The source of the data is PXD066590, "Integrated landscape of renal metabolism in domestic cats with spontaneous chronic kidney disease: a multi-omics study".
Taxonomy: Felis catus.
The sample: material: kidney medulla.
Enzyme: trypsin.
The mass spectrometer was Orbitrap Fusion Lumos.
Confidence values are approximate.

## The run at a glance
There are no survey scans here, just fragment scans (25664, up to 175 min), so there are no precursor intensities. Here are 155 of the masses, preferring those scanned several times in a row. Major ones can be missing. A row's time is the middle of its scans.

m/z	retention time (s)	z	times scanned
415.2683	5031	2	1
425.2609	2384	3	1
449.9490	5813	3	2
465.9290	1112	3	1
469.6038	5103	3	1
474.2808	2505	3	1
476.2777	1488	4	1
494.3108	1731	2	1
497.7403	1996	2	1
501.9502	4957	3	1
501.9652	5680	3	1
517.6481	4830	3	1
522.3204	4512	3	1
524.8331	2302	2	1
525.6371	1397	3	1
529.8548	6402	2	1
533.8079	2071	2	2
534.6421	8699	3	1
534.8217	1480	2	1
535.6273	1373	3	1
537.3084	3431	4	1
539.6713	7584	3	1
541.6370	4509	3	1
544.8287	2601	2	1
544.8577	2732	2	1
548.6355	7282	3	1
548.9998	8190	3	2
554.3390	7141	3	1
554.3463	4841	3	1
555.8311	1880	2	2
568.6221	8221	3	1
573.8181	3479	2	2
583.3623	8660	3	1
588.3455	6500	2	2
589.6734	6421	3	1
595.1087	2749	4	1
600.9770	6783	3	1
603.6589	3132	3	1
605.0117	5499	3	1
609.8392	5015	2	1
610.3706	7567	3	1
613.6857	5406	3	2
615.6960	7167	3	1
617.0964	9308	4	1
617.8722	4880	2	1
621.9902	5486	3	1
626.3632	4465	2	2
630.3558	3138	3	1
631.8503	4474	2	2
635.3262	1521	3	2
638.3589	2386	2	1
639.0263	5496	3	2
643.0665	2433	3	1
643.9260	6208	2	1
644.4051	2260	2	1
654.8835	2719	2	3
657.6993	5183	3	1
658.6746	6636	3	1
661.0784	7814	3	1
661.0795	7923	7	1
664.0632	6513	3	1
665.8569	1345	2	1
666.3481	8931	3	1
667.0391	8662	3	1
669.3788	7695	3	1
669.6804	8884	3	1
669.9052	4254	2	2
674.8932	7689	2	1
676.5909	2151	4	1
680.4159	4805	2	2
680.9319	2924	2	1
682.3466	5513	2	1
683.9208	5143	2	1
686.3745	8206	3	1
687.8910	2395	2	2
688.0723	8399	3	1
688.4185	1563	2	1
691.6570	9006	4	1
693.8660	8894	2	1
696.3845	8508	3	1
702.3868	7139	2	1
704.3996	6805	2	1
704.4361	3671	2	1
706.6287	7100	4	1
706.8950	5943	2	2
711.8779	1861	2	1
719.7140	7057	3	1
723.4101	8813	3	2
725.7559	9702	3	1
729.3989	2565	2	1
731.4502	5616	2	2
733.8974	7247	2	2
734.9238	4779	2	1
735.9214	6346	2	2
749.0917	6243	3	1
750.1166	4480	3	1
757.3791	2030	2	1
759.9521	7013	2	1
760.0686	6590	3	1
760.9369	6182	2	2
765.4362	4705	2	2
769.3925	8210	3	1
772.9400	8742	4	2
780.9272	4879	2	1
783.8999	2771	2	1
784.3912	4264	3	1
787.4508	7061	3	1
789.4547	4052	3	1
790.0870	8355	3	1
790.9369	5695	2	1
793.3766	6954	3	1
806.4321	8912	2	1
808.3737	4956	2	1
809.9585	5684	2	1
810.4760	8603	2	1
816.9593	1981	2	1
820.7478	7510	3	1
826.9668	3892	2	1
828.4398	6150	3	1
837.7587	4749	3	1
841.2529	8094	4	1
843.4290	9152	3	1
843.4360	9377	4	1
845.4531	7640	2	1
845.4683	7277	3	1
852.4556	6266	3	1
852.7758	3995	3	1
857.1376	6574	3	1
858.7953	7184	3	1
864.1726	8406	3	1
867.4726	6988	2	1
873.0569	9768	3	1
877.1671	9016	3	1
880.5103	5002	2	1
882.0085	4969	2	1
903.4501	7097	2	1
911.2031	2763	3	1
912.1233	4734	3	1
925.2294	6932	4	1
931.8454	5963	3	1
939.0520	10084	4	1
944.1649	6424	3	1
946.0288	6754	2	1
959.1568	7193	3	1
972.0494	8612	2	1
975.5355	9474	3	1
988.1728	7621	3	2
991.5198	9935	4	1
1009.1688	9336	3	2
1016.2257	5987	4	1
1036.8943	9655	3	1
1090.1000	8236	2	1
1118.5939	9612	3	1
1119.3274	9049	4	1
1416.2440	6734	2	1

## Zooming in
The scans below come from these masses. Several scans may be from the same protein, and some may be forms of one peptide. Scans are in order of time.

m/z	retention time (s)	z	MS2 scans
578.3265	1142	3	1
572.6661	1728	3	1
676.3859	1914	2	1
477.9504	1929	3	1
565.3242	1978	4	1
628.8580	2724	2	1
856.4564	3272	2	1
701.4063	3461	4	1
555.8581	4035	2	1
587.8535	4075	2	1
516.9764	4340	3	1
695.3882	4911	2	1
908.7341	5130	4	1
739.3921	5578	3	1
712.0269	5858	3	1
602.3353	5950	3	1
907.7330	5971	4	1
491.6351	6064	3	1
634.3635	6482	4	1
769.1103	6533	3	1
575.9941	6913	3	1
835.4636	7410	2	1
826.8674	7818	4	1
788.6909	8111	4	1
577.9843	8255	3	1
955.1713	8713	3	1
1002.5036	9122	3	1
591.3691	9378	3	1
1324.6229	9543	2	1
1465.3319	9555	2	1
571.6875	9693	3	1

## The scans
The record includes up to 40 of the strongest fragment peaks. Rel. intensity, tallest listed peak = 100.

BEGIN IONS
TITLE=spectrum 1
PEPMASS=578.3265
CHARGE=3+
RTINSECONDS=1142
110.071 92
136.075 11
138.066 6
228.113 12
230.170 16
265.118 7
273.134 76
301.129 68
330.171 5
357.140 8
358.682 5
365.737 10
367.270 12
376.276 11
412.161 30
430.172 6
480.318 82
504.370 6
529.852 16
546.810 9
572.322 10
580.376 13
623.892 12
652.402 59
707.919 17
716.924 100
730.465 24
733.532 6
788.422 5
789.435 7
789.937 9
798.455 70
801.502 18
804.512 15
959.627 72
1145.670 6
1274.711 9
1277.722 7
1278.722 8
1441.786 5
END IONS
Leading candidate: HYEGSTVPEK[TMT6plex]K[TMT6plex] (confidence 0.99)
Peaks accounted for: 110.071 [Imm-H] | 136.075 [Imm-Y] | 230.170 [intact tag] | 273.134 [a2] | 301.129 [b2] | 367.270 [y2^2] | 376.276 [y1] | 412.161 [b3-H2O] | 430.172 [b3] | 480.318 [y4^2] | 529.852 [y5^2] | 572.322 [p-H2O^3] | 580.376 [y6^2] | 623.892 [y7^2] | 652.402 [y8^2] | 707.919 [y9-H2O^2] | 716.924 [y9^2] | 733.532 [y2] | 789.937 [y10-NH3^2] | 798.455 [y10^2] | 959.627 [y4]

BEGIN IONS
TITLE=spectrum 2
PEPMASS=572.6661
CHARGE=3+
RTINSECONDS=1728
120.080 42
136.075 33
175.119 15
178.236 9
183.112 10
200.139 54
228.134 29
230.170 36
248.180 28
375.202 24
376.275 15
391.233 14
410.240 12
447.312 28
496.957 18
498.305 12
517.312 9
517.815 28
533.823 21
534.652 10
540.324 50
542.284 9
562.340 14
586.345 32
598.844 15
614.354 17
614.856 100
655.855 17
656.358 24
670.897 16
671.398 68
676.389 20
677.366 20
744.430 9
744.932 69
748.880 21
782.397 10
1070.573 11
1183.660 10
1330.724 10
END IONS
Leading candidate: NLFLGHK[TMT6plex]DDAK[TMT6plex] (confidence 0.99)
Peaks accounted for: 120.080 [Imm-F] | 200.139 [a2] | 228.134 [b2] | 230.170 [intact tag] | 375.202 [b3] | 376.275 [y1] | 447.312 [y2] | 496.957 [y9^3] | 517.815 [y5^2] | 534.652 [y10^3] | 562.340 [y3] | 586.345 [y6^2] | 614.856 [y7^2] | 671.398 [y8^2] | 677.366 [y4] | 744.932 [y9^2]

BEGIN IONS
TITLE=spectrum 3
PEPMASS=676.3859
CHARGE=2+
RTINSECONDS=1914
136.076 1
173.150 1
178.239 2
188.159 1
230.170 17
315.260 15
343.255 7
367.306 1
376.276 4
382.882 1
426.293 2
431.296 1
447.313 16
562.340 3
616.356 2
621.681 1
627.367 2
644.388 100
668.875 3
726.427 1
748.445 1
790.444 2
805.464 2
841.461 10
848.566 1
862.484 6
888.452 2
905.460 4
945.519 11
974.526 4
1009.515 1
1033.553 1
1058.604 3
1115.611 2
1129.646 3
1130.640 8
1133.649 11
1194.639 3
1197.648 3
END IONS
Leading candidate: [TMT6plex]-IM[Oxidation]GGSVDAK[TMT6plex] (confidence 0.99)
Peaks accounted for: 230.170 [intact tag] | 315.260 [a1] | 343.255 [b1] | 376.276 [y1] | 426.293 [b2-CH4SO] | 447.313 [y2] | 562.340 [y3] | 627.367 [b5-CH4SO] | 644.388 [y4-NH3] | 748.445 [y5] | 805.464 [y6] | 841.461 [b7-CH4SO] | 862.484 [y7] | 905.460 [b7] | 945.519 [y8-CH4SO] | 1009.515 [y8]

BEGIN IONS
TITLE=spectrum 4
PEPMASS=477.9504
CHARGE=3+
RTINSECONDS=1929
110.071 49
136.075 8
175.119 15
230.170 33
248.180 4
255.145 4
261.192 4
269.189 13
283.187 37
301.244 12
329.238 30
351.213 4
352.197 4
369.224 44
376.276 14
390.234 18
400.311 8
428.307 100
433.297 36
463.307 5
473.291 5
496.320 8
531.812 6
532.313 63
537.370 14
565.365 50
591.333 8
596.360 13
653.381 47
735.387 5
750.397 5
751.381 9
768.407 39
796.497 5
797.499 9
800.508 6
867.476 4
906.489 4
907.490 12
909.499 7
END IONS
Leading candidate: [TMT6plex]-VFDK[TMT6plex]DPPR (confidence 0.95)
Peaks accounted for: 175.119 [y1] | 230.170 [intact tag] | 255.145 [y2-NH3] | 301.244 [a1] | 329.238 [b1] | 351.213 [y3-H2O] | 352.197 [y3-NH3] | 369.224 [y3] | 532.313 [b5^2] | 591.333 [b3] | 735.387 [int. FDK[TMT6plex]D]

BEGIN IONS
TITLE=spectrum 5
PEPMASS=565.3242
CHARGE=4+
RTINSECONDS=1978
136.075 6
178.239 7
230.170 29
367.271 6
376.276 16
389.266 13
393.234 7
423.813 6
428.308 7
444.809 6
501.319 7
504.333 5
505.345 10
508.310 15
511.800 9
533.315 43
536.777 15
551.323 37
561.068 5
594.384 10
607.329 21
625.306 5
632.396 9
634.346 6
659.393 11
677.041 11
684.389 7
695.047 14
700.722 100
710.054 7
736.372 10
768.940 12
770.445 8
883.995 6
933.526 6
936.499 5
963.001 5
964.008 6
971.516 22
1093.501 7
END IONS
Leading candidate: [TMT6plex]-YVDENQDRYIK[TMT6plex]K[TMT6plex] (confidence 0.99)
Peaks accounted for: 136.075 [Imm-Y] | 230.170 [intact tag] | 367.271 [y2^2] | 376.276 [y1] | 389.266 [y5^3] | 393.234 [b1] | 423.813 [y3^2] | 505.345 [y4^2] | 508.310 [y8^3] | 551.323 [y9^3] | 561.068 [p-NH3^4] | 607.329 [b3] | 625.306 [b8^2] | 632.396 [y6-NH3^2] | 736.372 [b4] | 883.995 [y10^2] | 933.526 [y11^2] | 1093.501 [b7]

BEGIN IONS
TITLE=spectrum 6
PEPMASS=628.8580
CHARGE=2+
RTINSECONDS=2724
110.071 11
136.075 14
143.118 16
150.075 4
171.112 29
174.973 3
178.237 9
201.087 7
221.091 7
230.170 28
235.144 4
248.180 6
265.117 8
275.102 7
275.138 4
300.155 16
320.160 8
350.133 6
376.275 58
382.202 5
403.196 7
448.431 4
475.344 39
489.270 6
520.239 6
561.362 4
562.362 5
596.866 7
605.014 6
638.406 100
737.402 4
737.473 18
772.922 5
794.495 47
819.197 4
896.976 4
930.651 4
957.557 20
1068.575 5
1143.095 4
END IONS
Leading candidate: VAEYGVYVK[TMT6plex] (confidence 0.99)
Peaks accounted for: 136.075 [Imm-Y] | 143.118 [a2] | 171.112 [b2] | 201.087 [int. AE] | 221.091 [int. YG] | 230.170 [intact tag] | 300.155 [b3] | 320.160 [int. YGV] | 350.133 [int. EYG] | 376.275 [y1] | 475.344 [y2] | 520.239 [b5] | 638.406 [y3] | 737.473 [y4] | 794.495 [y5] | 957.557 [y6]

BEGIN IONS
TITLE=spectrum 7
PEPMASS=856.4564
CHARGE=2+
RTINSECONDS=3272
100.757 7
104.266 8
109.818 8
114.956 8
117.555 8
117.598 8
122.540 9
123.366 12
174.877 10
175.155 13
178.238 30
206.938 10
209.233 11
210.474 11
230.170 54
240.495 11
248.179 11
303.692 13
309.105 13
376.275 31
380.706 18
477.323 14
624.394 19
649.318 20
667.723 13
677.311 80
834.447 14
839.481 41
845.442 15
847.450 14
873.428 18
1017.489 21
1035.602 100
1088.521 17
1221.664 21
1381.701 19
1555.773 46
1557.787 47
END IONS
Leading candidate: [TMT6plex]-TC[Carbamidomethyl]GEPVGSAFTK[TMT6plex] (confidence 0.99)
Peaks accounted for: 230.170 [intact tag] | 376.275 [y1] | 477.323 [y2] | 624.394 [y3] | 649.318 [a4] | 677.311 [b4] | 839.481 [y6] | 845.442 [a6] | 847.450 [p-H2O^2] | 873.428 [b6] | 1017.489 [b8] | 1035.602 [y8] | 1088.521 [b9] | 1221.664 [y10] | 1381.701 [y11]

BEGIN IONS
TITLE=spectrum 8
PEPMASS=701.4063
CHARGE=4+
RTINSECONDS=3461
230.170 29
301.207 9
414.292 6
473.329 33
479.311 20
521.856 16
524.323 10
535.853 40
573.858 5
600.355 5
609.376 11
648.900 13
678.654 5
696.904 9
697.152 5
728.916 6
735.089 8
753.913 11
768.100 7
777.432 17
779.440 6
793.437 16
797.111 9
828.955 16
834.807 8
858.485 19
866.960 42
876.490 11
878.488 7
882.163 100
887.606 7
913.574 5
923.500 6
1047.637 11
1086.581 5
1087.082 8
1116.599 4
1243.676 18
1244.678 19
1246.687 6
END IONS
Leading candidate: [TMT6plex]-AIGEK[TMT6plex]LPEC[Carbamidomethyl]EAVC[Carbamidomethyl]GK[TMT6plex]PK[TMT6plex] (confidence 0.99)
Peaks accounted for: 230.170 [intact tag] | 301.207 [b1] | 414.292 [b2] | 473.329 [y2] | 479.311 [b5^2] | 524.323 [y5^2] | 535.853 [b6^2] | 573.858 [y6^2] | 600.355 [b4] | 609.376 [y7^2] | 648.900 [b8^2] | 696.904 [p-H2O^4] | 697.152 [p-NH3^4] | 728.916 [b9^2] | 735.089 [y13^3] | 753.913 [y9^2] | 777.432 [b15^3] | 793.437 [b10^2] | 797.111 [y15^3] | 828.955 [b11^2] | 834.807 [y16^3] | 866.960 [y11^2] | 878.488 [b12^2] | 887.606 [y4] | 923.500 [y12^2] | 1047.637 [y5]

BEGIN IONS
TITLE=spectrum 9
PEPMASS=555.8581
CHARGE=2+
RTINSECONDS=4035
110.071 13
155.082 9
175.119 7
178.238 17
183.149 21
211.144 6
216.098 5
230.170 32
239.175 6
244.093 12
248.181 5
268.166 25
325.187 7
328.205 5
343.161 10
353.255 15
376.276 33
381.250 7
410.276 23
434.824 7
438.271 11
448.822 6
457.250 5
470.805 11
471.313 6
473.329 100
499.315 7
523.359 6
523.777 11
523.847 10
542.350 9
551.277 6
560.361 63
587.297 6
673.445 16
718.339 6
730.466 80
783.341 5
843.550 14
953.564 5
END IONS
Leading candidate: none found

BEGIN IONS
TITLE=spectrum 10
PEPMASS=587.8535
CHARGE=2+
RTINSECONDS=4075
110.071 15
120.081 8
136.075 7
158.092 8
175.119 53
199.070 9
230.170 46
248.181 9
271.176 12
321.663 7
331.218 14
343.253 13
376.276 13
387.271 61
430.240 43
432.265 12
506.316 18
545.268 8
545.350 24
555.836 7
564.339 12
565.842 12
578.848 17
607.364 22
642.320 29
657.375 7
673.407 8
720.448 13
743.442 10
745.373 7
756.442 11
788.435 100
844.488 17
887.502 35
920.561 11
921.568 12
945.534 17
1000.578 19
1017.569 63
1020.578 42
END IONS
Leading candidate: [TMT6plex]-TTIQDVLR (confidence 0.99)
Peaks accounted for: 158.092 [y1-NH3] | 175.119 [y1] | 230.170 [intact tag] | 271.176 [y2-NH3] | 331.218 [b1] | 387.271 [y3] | 432.265 [b2] | 545.350 [b3] | 578.848 [p-H2O^2] | 673.407 [b4] | 743.442 [y6] | 788.435 [b5] | 844.488 [y7] | 887.502 [b6] | 1000.578 [b7]

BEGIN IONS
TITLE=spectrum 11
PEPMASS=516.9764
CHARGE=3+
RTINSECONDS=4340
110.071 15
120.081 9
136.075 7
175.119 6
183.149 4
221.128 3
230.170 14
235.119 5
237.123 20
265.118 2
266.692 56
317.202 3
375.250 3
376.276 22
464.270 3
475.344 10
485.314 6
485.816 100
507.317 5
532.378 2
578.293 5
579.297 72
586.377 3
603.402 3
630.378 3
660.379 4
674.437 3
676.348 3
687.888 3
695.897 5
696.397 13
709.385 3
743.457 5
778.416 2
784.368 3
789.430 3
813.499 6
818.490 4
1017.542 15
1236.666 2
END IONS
Leading candidate: [TMT6plex]-SFDPILDK[TMT6plex]R (confidence 0.99)
Peaks accounted for: 120.081 [Imm-F] | 175.119 [y1] | 230.170 [intact tag] | 266.692 [y2^2] | 317.202 [b1] | 464.270 [b2] | 485.816 [y6^2] | 532.378 [y2] | 579.297 [b3] | 586.377 [int. LDK[TMT6plex]] | 630.378 [y3-NH3] | 676.348 [b4] | 743.457 [y4-NH3] | 789.430 [b5] | 1017.542 [b7]

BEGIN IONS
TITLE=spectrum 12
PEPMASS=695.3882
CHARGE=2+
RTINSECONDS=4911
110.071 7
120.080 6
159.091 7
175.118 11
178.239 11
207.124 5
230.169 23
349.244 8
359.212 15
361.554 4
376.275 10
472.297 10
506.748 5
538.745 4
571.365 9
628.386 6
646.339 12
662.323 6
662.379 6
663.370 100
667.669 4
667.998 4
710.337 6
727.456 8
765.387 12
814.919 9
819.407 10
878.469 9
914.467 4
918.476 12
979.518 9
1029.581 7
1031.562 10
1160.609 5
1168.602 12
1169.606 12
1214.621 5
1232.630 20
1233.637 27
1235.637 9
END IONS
Leading candidate: [TMT6plex]-EIVGVSTNWR (confidence 0.99)
Peaks accounted for: 159.091 [Imm-W] | 175.118 [y1] | 230.169 [intact tag] | 359.212 [b1] | 472.297 [b2] | 571.365 [b3] | 628.386 [b4] | 727.456 [b5] | 819.407 [y7] | 918.476 [y8] | 1029.581 [b8] | 1031.562 [y9]

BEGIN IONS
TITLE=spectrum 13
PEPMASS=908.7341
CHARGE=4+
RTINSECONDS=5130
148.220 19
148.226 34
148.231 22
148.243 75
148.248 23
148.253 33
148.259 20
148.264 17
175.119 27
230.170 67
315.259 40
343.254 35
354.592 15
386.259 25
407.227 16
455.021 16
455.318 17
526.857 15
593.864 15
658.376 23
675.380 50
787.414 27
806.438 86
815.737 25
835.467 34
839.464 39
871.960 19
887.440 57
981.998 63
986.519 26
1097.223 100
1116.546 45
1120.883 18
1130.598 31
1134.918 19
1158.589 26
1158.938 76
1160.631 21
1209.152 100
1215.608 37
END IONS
Leading candidate: [TMT6plex]-LPSMEEAEVPK[TMT6plex]PQTSASK[TMT6plex]DEDSQATLR (confidence 0.90)
Peaks accounted for: 175.119 [y1] | 230.170 [intact tag] | 315.259 [a1] | 343.254 [b1] | 455.318 [int. PK[TMT6plex]] | 658.376 [b4] | 675.380 [y6] | 787.414 [b5] | 806.438 [y18^3] | 835.467 [b11^2] | 839.464 [y19^3] | 981.998 [y16^2] | 986.519 [b21^3] | 1097.223 [y26^3] | 1116.546 [b8] | 1160.631 [y17^2] | 1209.152 [y18^2] | 1215.608 [b9]

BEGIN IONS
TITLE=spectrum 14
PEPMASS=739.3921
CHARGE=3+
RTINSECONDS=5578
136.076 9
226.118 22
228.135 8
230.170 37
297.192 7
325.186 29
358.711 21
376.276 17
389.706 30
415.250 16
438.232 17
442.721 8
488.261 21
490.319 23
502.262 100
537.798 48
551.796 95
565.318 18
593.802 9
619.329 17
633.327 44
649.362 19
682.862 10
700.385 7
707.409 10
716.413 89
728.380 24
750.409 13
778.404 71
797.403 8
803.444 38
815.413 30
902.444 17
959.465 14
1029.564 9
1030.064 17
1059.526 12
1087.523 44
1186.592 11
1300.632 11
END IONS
Leading candidate: [TMT6plex]-SFTYSSGQVNLSPENK[TMT6plex] (confidence 0.99)
Peaks accounted for: 136.076 [Imm-Y] | 230.170 [intact tag] | 358.711 [y4^2] | 376.276 [y1] | 490.319 [y2] | 565.318 [b3] | 700.385 [a4] | 716.413 [y4] | 728.380 [b4] | 797.403 [b5-H2O] | 803.444 [y5] | 815.413 [b5] | 902.444 [b6] | 959.465 [b7] | 1059.526 [a8] | 1087.523 [b8] | 1186.592 [b9] | 1300.632 [b10]

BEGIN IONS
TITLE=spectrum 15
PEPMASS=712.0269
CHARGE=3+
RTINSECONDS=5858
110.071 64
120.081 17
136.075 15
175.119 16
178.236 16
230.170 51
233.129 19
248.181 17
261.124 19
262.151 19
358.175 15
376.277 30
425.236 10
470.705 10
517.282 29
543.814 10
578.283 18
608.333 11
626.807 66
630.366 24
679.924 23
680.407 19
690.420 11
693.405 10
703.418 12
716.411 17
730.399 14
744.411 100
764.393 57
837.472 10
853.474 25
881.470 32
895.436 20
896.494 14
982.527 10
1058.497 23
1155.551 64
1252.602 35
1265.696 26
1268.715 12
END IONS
Leading candidate: [TMT6plex]-DATLNHPPYMPYLESR as its M+1 isotope (confidence 0.99)
Peaks accounted for: 110.071 [Imm-H] | 136.075 [Imm-Y] | 175.119 [y1] | 230.170 [intact tag] | 233.129 [int. PY-CO] | 261.124 [int. PY] | 262.151 [y2] | 358.175 [int. PPY] | 517.282 [b3] | 578.283 [y9^2] | 626.807 [y10^2] | 630.366 [b4] | 716.411 [a5] | 744.411 [b5] | 764.393 [y6] | 853.474 [a6] | 881.470 [b6] | 895.436 [y7] | 1058.497 [y8] | 1155.551 [y9] | 1252.602 [y10]

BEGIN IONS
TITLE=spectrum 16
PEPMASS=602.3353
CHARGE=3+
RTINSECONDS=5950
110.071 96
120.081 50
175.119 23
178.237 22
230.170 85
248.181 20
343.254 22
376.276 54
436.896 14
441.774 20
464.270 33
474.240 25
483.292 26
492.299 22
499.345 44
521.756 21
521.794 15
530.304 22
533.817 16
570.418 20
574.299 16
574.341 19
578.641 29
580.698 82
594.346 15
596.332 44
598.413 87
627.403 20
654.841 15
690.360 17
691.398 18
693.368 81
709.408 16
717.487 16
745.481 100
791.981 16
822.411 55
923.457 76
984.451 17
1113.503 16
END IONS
Leading candidate: [TMT6plex]-LVGVFHTEYGALNR (confidence 0.99)
Peaks accounted for: 110.071 [Imm-H] | 120.081 [Imm-F] | 175.119 [y1] | 230.170 [intact tag] | 343.254 [b1] | 441.774 [b6^2] | 483.292 [b7-H2O^2] | 492.299 [b7^2] | 499.345 [b3] | 521.756 [y9-H2O^2] | 530.304 [y5] | 570.418 [a4] | 596.332 [p-H2O^3] | 598.413 [b4] | 693.368 [y6] | 717.487 [a5] | 745.481 [b5] | 822.411 [y7] | 923.457 [y8]

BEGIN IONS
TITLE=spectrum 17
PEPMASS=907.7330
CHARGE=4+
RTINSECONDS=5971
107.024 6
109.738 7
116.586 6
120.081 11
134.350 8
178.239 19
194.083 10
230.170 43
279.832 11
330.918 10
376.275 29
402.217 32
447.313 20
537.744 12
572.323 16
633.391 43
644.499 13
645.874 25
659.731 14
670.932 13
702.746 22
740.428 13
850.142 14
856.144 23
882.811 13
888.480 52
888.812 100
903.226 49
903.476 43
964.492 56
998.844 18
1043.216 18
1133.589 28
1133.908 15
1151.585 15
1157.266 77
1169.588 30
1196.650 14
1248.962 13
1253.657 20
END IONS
Leading candidate: none found

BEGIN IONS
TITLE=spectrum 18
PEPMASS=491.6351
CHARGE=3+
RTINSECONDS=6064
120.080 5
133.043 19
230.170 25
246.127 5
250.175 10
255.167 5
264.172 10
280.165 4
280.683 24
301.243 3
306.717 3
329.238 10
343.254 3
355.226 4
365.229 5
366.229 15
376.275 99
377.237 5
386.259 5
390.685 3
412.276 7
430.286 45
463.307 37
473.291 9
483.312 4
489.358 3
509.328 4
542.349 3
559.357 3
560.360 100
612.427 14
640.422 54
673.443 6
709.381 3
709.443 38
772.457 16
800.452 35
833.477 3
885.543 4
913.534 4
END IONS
Leading candidate: [TMT6plex]-VTPIC[Carbamidomethyl]LPSK[TMT6plex] (confidence 0.99)
Peaks accounted for: 133.043 [Imm-C(cam)] | 230.170 [intact tag] | 280.683 [y3^2] | 301.243 [a1] | 329.238 [b1] | 376.275 [y1] | 412.276 [b2-H2O] | 430.286 [b2] | 463.307 [y2] | 509.328 [b3-H2O] | 542.349 [y3-H2O] | 560.360 [y3] | 612.427 [a4] | 640.422 [b4] | 673.443 [y4] | 772.457 [a5] | 800.452 [b5] | 833.477 [y5] | 885.543 [a6] | 913.534 [b6]

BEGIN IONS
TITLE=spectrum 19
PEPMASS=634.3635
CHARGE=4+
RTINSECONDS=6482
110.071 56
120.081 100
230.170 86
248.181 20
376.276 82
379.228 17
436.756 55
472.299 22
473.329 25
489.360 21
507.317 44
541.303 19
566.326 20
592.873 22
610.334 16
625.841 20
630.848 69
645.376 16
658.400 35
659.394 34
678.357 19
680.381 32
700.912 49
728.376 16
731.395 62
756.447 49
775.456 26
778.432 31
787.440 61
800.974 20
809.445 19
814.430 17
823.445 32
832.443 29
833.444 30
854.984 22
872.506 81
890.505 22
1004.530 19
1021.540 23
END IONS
Leading candidate: [TMT6plex]-LVSEEFSISEK[TMT6plex]APGPEK[TMT6plex] (confidence 0.98)
Peaks accounted for: 120.081 [Imm-F] | 230.170 [intact tag] | 376.276 [y1] | 592.873 [y7^2] | 645.376 [int. SEK[TMT6plex]A] | 658.400 [b4] | 659.394 [y4] | 700.912 [y9^2] | 731.395 [y16^3] | 756.447 [y5] | 787.440 [b5] | 800.974 [y11^2] | 1021.540 [b7]

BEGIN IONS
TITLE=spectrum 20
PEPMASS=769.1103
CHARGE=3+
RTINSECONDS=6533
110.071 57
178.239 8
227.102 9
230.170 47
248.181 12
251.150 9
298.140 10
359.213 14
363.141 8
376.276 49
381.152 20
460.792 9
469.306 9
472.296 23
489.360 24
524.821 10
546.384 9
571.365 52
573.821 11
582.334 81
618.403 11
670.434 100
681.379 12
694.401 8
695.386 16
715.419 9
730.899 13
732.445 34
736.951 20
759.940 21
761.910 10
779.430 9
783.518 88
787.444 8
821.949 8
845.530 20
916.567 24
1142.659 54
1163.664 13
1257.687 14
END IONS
Leading candidate: [TMT6plex]-EIVVIHQDPEALNEIK[TMT6plex] (confidence 0.99)
Peaks accounted for: 110.071 [Imm-H] | 227.102 [int. PE] | 230.170 [intact tag] | 251.150 [int. IH] | 298.140 [int. PEA] | 359.213 [b1] | 376.276 [y1] | 381.152 [int. HQD] | 460.792 [b6^2] | 472.296 [b2] | 489.360 [y2] | 524.821 [b7^2] | 571.365 [b3] | 573.821 [b8-NH3^2] | 582.334 [b8^2] | 618.403 [y3] | 670.434 [b4] | 695.386 [b10^2] | 715.419 [y4-NH3] | 730.899 [b11^2] | 732.445 [y4] | 761.910 [y11^2] | 783.518 [b5] | 787.444 [b12^2] | 845.530 [y5] | 916.567 [y6] | 1142.659 [y8] | 1163.664 [b8] | 1257.687 [y9]

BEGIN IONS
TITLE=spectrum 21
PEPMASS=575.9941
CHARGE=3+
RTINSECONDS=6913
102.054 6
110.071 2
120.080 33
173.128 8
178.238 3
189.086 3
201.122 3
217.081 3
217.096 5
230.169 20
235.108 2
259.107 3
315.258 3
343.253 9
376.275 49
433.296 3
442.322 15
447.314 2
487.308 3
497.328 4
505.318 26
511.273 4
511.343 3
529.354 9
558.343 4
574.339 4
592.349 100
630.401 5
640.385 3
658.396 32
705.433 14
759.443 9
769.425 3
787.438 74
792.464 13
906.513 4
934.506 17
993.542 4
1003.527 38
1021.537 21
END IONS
Compared with scan 19, this peptide measures about 808.46 Da lighter. The peaks in common include scan 19's b4, b5, b7 and y1.
Leading candidate: [TMT6plex]-LVSEEFSISEK[TMT6plex] (confidence 0.99)
Peaks accounted for: 102.054 [Imm-E] | 120.080 [Imm-F] | 173.128 [int. SI-CO] | 189.086 [int. SE-CO] | 201.122 [int. SI] | 217.081 [int. SE] | 217.096 [int. FS-H2O] | 230.169 [intact tag] | 235.108 [int. FS] | 315.258 [a1] | 343.253 [b1] | 376.275 [y1] | 442.322 [b2] | 487.308 [y2-H2O] | 505.318 [y2] | 511.343 [b3-H2O] | 529.354 [b3] | 574.339 [y3-H2O] | 592.349 [y3] | 630.401 [a4] | 640.385 [b4-H2O] | 658.396 [b4] | 705.433 [y4] | 759.443 [a5] | 769.425 [b5-H2O] | 787.438 [b5] | 792.464 [y5] | 906.513 [a6] | 934.506 [b6] | 993.542 [a7] | 1003.527 [b7-H2O] | 1021.537 [b7]

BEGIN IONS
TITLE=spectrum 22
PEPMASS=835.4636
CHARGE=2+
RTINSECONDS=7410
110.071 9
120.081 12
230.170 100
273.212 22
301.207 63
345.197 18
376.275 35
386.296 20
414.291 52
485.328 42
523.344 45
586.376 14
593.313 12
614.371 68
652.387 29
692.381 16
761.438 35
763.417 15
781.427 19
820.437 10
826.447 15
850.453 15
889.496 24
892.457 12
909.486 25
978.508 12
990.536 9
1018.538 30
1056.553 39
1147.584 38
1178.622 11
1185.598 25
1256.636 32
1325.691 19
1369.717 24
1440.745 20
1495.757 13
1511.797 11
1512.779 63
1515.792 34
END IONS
Leading candidate: [TMT6plex]-ALAEFQEEFK[TMT6plex] (confidence 0.99)
Peaks accounted for: 120.081 [Imm-F] | 230.170 [intact tag] | 273.212 [a1] | 301.207 [b1] | 376.275 [y1] | 386.296 [a2] | 414.291 [b2] | 485.328 [b3] | 523.344 [y2] | 586.376 [a4] | 614.371 [b4] | 652.387 [y3] | 761.438 [b5] | 763.417 [y4-H2O] | 781.427 [y4] | 889.496 [b6] | 892.457 [y5-NH3] | 909.486 [y5] | 1018.538 [b7] | 1056.553 [y6] | 1147.584 [b8] | 1185.598 [y7] | 1256.636 [y8] | 1369.717 [y9]

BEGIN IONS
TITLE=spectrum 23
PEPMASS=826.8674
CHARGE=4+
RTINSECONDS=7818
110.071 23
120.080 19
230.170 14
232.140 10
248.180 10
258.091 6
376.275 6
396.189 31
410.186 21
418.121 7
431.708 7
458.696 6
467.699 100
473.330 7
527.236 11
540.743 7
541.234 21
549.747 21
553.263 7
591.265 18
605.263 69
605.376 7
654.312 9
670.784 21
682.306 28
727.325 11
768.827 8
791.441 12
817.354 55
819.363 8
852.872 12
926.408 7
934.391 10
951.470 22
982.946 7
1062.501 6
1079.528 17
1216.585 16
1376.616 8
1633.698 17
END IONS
Leading candidate: [TMT6plex]-YC[Carbamidomethyl]EHDFQMLFAPC[Carbamidomethyl]C[Carbamidomethyl]HQC[Carbamidomethyl]GEFIIGR (confidence 0.99)
Peaks accounted for: 110.071 [Imm-H] | 120.080 [Imm-F] | 230.170 [intact tag] | 232.140 [y2] | 258.091 [int. PC[Carbamidomethyl]] | 410.186 [b4^2] | 418.121 [int. PC[Carbamidomethyl]C[Carbamidomethyl]] | 458.696 [b5-H2O^2] | 467.699 [b5^2] | 541.234 [b6^2] | 553.263 [b2] | 605.263 [b7^2] | 605.376 [y5] | 654.312 [a3] | 670.784 [b8^2] | 682.306 [b3] | 727.325 [b9^2] | 768.827 [y12^2] | 791.441 [y7] | 817.354 [y13^2] | 819.363 [b4] | 852.872 [y14^2] | 926.408 [y15^2] | 934.391 [b5] | 951.470 [y8] | 982.946 [y16^2] | 1062.501 [y9-NH3] | 1079.528 [y9] | 1216.585 [y10] | 1376.616 [y11] | 1633.698 [y13]

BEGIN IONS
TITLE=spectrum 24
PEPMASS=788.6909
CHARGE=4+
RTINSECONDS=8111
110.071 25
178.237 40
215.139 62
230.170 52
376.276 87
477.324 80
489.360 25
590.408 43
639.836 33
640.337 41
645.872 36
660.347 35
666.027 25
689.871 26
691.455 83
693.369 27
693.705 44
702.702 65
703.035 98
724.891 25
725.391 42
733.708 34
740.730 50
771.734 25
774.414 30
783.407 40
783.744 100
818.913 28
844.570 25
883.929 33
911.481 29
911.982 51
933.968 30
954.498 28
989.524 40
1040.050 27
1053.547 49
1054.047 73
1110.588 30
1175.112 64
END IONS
Leading candidate: [TMT6plex]-K[TMT6plex]QEFEDERDSLAAQLEITLTK[TMT6plex] (confidence 0.85)
Peaks accounted for: 230.170 [intact tag] | 376.276 [y1] | 477.324 [y2] | 590.408 [y3] | 691.455 [y4] | 702.702 [b14^3] | 703.035 [b14^3 13C] | 783.407 [b16^3] | 783.744 [b16^3 13C] | 989.524 [b13^2] | 1053.547 [b14^2] | 1054.047 [b14^2 13C]

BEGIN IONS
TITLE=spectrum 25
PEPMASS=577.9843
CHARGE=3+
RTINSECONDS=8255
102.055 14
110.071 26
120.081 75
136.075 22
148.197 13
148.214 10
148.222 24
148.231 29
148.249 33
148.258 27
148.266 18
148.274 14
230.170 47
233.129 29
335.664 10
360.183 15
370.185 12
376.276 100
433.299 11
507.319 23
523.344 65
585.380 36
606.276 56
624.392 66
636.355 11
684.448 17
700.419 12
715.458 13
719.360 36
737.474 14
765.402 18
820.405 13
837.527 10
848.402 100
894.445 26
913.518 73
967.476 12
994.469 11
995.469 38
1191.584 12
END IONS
Leading candidate: [TMT6plex]-SC[Carbamidomethyl]EIEFLTFK[TMT6plex] (confidence 0.99)
Peaks accounted for: 102.055 [Imm-E] | 120.081 [Imm-F] | 230.170 [intact tag] | 376.276 [y1] | 523.344 [y2] | 606.276 [b3] | 624.392 [y3] | 719.360 [b4] | 737.474 [y4] | 820.405 [a5] | 848.402 [b5] | 967.476 [a6] | 995.469 [b6] | 1191.584 [b8-H2O]

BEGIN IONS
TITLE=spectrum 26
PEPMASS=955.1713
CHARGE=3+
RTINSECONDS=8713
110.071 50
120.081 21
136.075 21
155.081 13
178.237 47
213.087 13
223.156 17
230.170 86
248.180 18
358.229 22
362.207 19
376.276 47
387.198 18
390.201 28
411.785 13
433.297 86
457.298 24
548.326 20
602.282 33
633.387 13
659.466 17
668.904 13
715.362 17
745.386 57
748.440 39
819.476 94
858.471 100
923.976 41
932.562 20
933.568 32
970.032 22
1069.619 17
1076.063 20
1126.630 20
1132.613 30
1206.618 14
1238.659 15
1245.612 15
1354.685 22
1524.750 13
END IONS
Leading candidate: [TMT6plex]-QVC[Carbamidomethyl]QLPGLFC[Carbamidomethyl]YAQHIASIDGK[TMT6plex] (confidence 0.99)
Peaks accounted for: 110.071 [Imm-H] | 120.081 [Imm-F] | 136.075 [Imm-Y] | 155.081 [int. PG] | 230.170 [intact tag] | 358.229 [b1] | 376.276 [y1] | 433.297 [y2] | 457.298 [b2] | 548.326 [y3] | 745.386 [b4] | 748.440 [y5] | 819.476 [y6] | 858.471 [b5] | 932.562 [y7] | 1069.619 [y8]

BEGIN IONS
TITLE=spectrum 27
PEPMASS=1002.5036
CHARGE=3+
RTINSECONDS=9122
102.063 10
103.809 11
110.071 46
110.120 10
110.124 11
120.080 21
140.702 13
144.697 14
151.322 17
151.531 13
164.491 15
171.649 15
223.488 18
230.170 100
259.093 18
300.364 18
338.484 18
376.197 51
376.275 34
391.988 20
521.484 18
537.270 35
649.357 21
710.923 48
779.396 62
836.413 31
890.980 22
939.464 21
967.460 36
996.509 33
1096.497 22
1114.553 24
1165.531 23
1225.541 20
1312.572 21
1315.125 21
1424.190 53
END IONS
Leading candidate: [TMT6plex]-FC[Carbamidomethyl]LEGMEESGSEGLEELIFSRK[TMT6plex] (confidence 0.90)
Peaks accounted for: 120.080 [Imm-F] | 230.170 [intact tag] | 259.093 [int. EE] | 376.275 [y1] | 537.270 [b2] | 710.923 [y10^2] | 779.396 [b4] | 836.413 [b5] | 890.980 [y14^2] | 939.464 [a6] | 967.460 [b6] | 996.509 [p-H2O^3] | 1096.497 [b7] | 1225.541 [b8] | 1312.572 [b9] | 1315.125 [y21^2]

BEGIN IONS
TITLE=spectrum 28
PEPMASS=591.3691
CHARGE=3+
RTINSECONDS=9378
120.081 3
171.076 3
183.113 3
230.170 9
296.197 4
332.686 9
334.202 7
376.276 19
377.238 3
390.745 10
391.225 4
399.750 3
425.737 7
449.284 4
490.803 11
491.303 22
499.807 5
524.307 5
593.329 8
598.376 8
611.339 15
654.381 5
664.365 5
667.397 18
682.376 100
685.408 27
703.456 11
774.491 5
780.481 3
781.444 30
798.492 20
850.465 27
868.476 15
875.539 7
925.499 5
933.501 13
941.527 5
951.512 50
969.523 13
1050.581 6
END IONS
Leading candidate: [TMT6plex]-ASPLSIVTALVDK[TMT6plex] (confidence 0.99)
Peaks accounted for: 230.170 [intact tag] | 376.276 [y1] | 491.303 [y2] | 598.376 [b4] | 667.397 [b5-H2O] | 685.408 [b5] | 703.456 [y4] | 774.491 [y5] | 780.481 [b6-H2O] | 798.492 [b6] | 875.539 [y6]

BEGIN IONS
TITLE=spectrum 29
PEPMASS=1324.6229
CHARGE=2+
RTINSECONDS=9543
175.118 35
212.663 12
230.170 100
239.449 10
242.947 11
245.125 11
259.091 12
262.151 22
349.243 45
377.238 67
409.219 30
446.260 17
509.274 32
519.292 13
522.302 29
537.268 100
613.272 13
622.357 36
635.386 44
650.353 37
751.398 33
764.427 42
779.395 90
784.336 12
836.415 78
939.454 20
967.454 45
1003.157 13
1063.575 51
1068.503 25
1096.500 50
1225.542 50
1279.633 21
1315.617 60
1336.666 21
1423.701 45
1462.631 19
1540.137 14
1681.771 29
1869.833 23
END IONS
Compared with scan 27, this peptide measures about 357.26 Da lighter. Shared peaks include scan 27's b2, b4, b5, b6, b7 and b8.
Leading candidate: [TMT6plex]-FC[Carbamidomethyl]LEGMEESGSEGLEELIFSR (confidence 0.99)
Peaks accounted for: 175.118 [y1] | 230.170 [intact tag] | 245.125 [y2-NH3] | 259.091 [int. EE] | 262.151 [y2] | 349.243 [a1] | 377.238 [b1] | 409.219 [y3] | 509.274 [a2] | 522.302 [y4] | 537.268 [b2] | 622.357 [a3] | 635.386 [y5] | 650.353 [b3] | 751.398 [a4] | 764.427 [y6] | 779.395 [b4] | 836.415 [b5] | 939.454 [a6] | 967.454 [b6] | 1063.575 [y9] | 1068.503 [a7] | 1096.500 [b7] | 1225.542 [b8] | 1315.617 [p-H2O^2] | 1336.666 [y12] | 1423.701 [y13] | 1869.833 [y17]

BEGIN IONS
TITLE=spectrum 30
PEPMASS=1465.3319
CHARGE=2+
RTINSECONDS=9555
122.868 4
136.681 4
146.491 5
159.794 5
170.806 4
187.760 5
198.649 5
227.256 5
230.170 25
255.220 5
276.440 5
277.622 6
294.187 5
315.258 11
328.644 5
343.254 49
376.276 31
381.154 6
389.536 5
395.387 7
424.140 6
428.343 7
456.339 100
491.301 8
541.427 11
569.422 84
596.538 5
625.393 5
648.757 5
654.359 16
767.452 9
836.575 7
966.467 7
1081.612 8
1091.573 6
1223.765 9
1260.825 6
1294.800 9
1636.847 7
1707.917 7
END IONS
Leading candidate: [TMT6plex]-ILIPGISEAVAPVTEEELALYDK[TMT6plex] as its M+1 isotope (confidence 0.90)
Peaks accounted for: 230.170 [intact tag] | 315.258 [a1] | 343.254 [b1] | 376.276 [y1] | 428.343 [a2] | 456.339 [b2] | 491.301 [y2] | 541.427 [a3] | 569.422 [b3] | 654.359 [y3] | 767.452 [y4] | 836.575 [b6]

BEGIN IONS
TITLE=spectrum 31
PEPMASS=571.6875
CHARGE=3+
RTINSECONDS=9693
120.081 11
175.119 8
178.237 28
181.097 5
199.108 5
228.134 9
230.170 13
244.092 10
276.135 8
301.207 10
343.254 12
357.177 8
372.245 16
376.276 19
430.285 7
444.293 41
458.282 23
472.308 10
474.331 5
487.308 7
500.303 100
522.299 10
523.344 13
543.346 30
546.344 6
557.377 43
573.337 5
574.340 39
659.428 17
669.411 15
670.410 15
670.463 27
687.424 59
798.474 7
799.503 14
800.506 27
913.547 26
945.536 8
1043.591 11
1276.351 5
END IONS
Leading candidate: [TMT6plex]-ISGSILNELIGLVR (confidence 0.99)
Peaks accounted for: 175.119 [y1] | 228.134 [int. LN] | 230.170 [intact tag] | 244.092 [int. NE] | 343.254 [b1] | 357.177 [int. LNE] | 430.285 [b2] | 444.293 [y4] | 487.308 [b3] | 546.344 [a4] | 557.377 [y5] | 574.340 [b4] | 659.428 [a5] | 669.411 [b5-H2O] | 670.463 [y6] | 687.424 [b5] | 799.503 [y7] | 800.506 [b6] | 913.547 [y8] | 1043.591 [b8]

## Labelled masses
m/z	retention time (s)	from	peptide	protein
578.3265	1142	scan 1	HYEGSTVPEK[TMT6plex]K[TMT6plex]	Haptoglobin (E3UTY9)
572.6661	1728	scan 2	NLFLGHK[TMT6plex]DDAK[TMT6plex]	Haptoglobin (E3UTY9)
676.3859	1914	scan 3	[TMT6plex]-IM[Oxidation]GGSVDAK[TMT6plex]	Haptoglobin (E3UTY9)
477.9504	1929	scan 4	[TMT6plex]-VFDK[TMT6plex]DPPR	VNN1
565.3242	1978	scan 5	[TMT6plex]-YVDENQDRYIK[TMT6plex]K[TMT6plex]	CNDP2
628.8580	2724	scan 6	VAEYGVYVK[TMT6plex]	Haptoglobin (E3UTY9)
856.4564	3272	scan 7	[TMT6plex]-TC[Carbamidomethyl]GEPVGSAFTK[TMT6plex]	VNN1
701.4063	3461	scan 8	[TMT6plex]-AIGEK[TMT6plex]LPEC[Carbamidomethyl]EAVC[Carbamidomethyl]GK[TMT6plex]PK[TMT6plex]	Haptoglobin (E3UTY9)
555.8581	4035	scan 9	not assigned	-
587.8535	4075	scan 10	[TMT6plex]-TTIQDVLR	AP2A2
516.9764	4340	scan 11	[TMT6plex]-SFDPILDK[TMT6plex]R	COQ3
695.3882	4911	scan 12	[TMT6plex]-EIVGVSTNWR	ACOT9
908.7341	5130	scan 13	[TMT6plex]-LPSMEEAEVPK[TMT6plex]PQTSASK[TMT6plex]DEDSQATLR	LAD1
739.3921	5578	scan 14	[TMT6plex]-SFTYSSGQVNLSPENK[TMT6plex]	Anaphylatoxin-like domain-containing protein (A0ABI7X0R5)
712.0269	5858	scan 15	[TMT6plex]-DATLNHPPYMPYLESR as its M+1 isotope	MGAM
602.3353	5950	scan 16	[TMT6plex]-LVGVFHTEYGALNR	NIPSNAP3B
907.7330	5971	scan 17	not assigned	-
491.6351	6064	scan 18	[TMT6plex]-VTPIC[Carbamidomethyl]LPSK[TMT6plex]	a variant or close relative of Haptoglobin (E3UTY9)
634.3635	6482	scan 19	[TMT6plex]-LVSEEFSISEK[TMT6plex]APGPEK[TMT6plex]	LAD1
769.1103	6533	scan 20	[TMT6plex]-EIVVIHQDPEALNEIK[TMT6plex]	IARS1
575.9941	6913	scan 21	[TMT6plex]-LVSEEFSISEK[TMT6plex]	LAD1
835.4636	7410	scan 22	[TMT6plex]-ALAEFQEEFK[TMT6plex]	TSPAN8
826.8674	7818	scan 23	[TMT6plex]-YC[Carbamidomethyl]EHDFQMLFAPC[Carbamidomethyl]C[Carbamidomethyl]HQC[Carbamidomethyl]GEFIIGR	LIMS1
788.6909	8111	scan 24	[TMT6plex]-K[TMT6plex]QEFEDERDSLAAQLEITLTK[TMT6plex]	ROCK2
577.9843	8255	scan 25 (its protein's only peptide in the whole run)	[TMT6plex]-SC[Carbamidomethyl]EIEFLTFK[TMT6plex]	Mitochondrial ribosomal protein L39 (A0ABI7YL78) (rests on one peptide)
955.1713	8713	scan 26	[TMT6plex]-QVC[Carbamidomethyl]QLPGLFC[Carbamidomethyl]YAQHIASIDGK[TMT6plex]	MTCH2
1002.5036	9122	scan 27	[TMT6plex]-FC[Carbamidomethyl]LEGMEESGSEGLEELIFSRK[TMT6plex]	CNDP2
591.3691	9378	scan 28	[TMT6plex]-ASPLSIVTALVDK[TMT6plex]	ACOT9
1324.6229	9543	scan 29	[TMT6plex]-FC[Carbamidomethyl]LEGMEESGSEGLEELIFSR	CNDP2
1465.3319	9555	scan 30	[TMT6plex]-ILIPGISEAVAPVTEEELALYDK[TMT6plex] as its M+1 isotope	CNDP2
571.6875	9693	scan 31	[TMT6plex]-ISGSILNELIGLVR	CAND1

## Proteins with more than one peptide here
- Scans 1, 2, 3, 6, 8 and 18: 6 peptides of Haptoglobin (E3UTY9) or of its close relatives.
- Scans 4 and 7: 2 peptides of CN hydrolase domain-containing protein (VNN1, A0ABI7XBF9). These scans cover residues 452-463 and 522-529 of its 538 residues.
- Scans 5, 27, 29 and 30: 4 peptides of Cytosolic non-specific dipeptidase (CNDP2, A0ABI7X4T6). These scans cover residues 10-21, 160-181 and 257-279 of its 475 residues.
- Scans 12 and 28: 2 peptides of HotDog ACOT-type domain-containing protein (ACOT9, A0ABI7VY20). These scans cover residues 56-65 and 149-161 of its 449 residues.
- Scans 13, 19 and 21: 3 peptides of Ladinin-1 (LAD1, A0ABI7W7U8). These scans cover residues 65-91 and 195-211 of its 514 residues.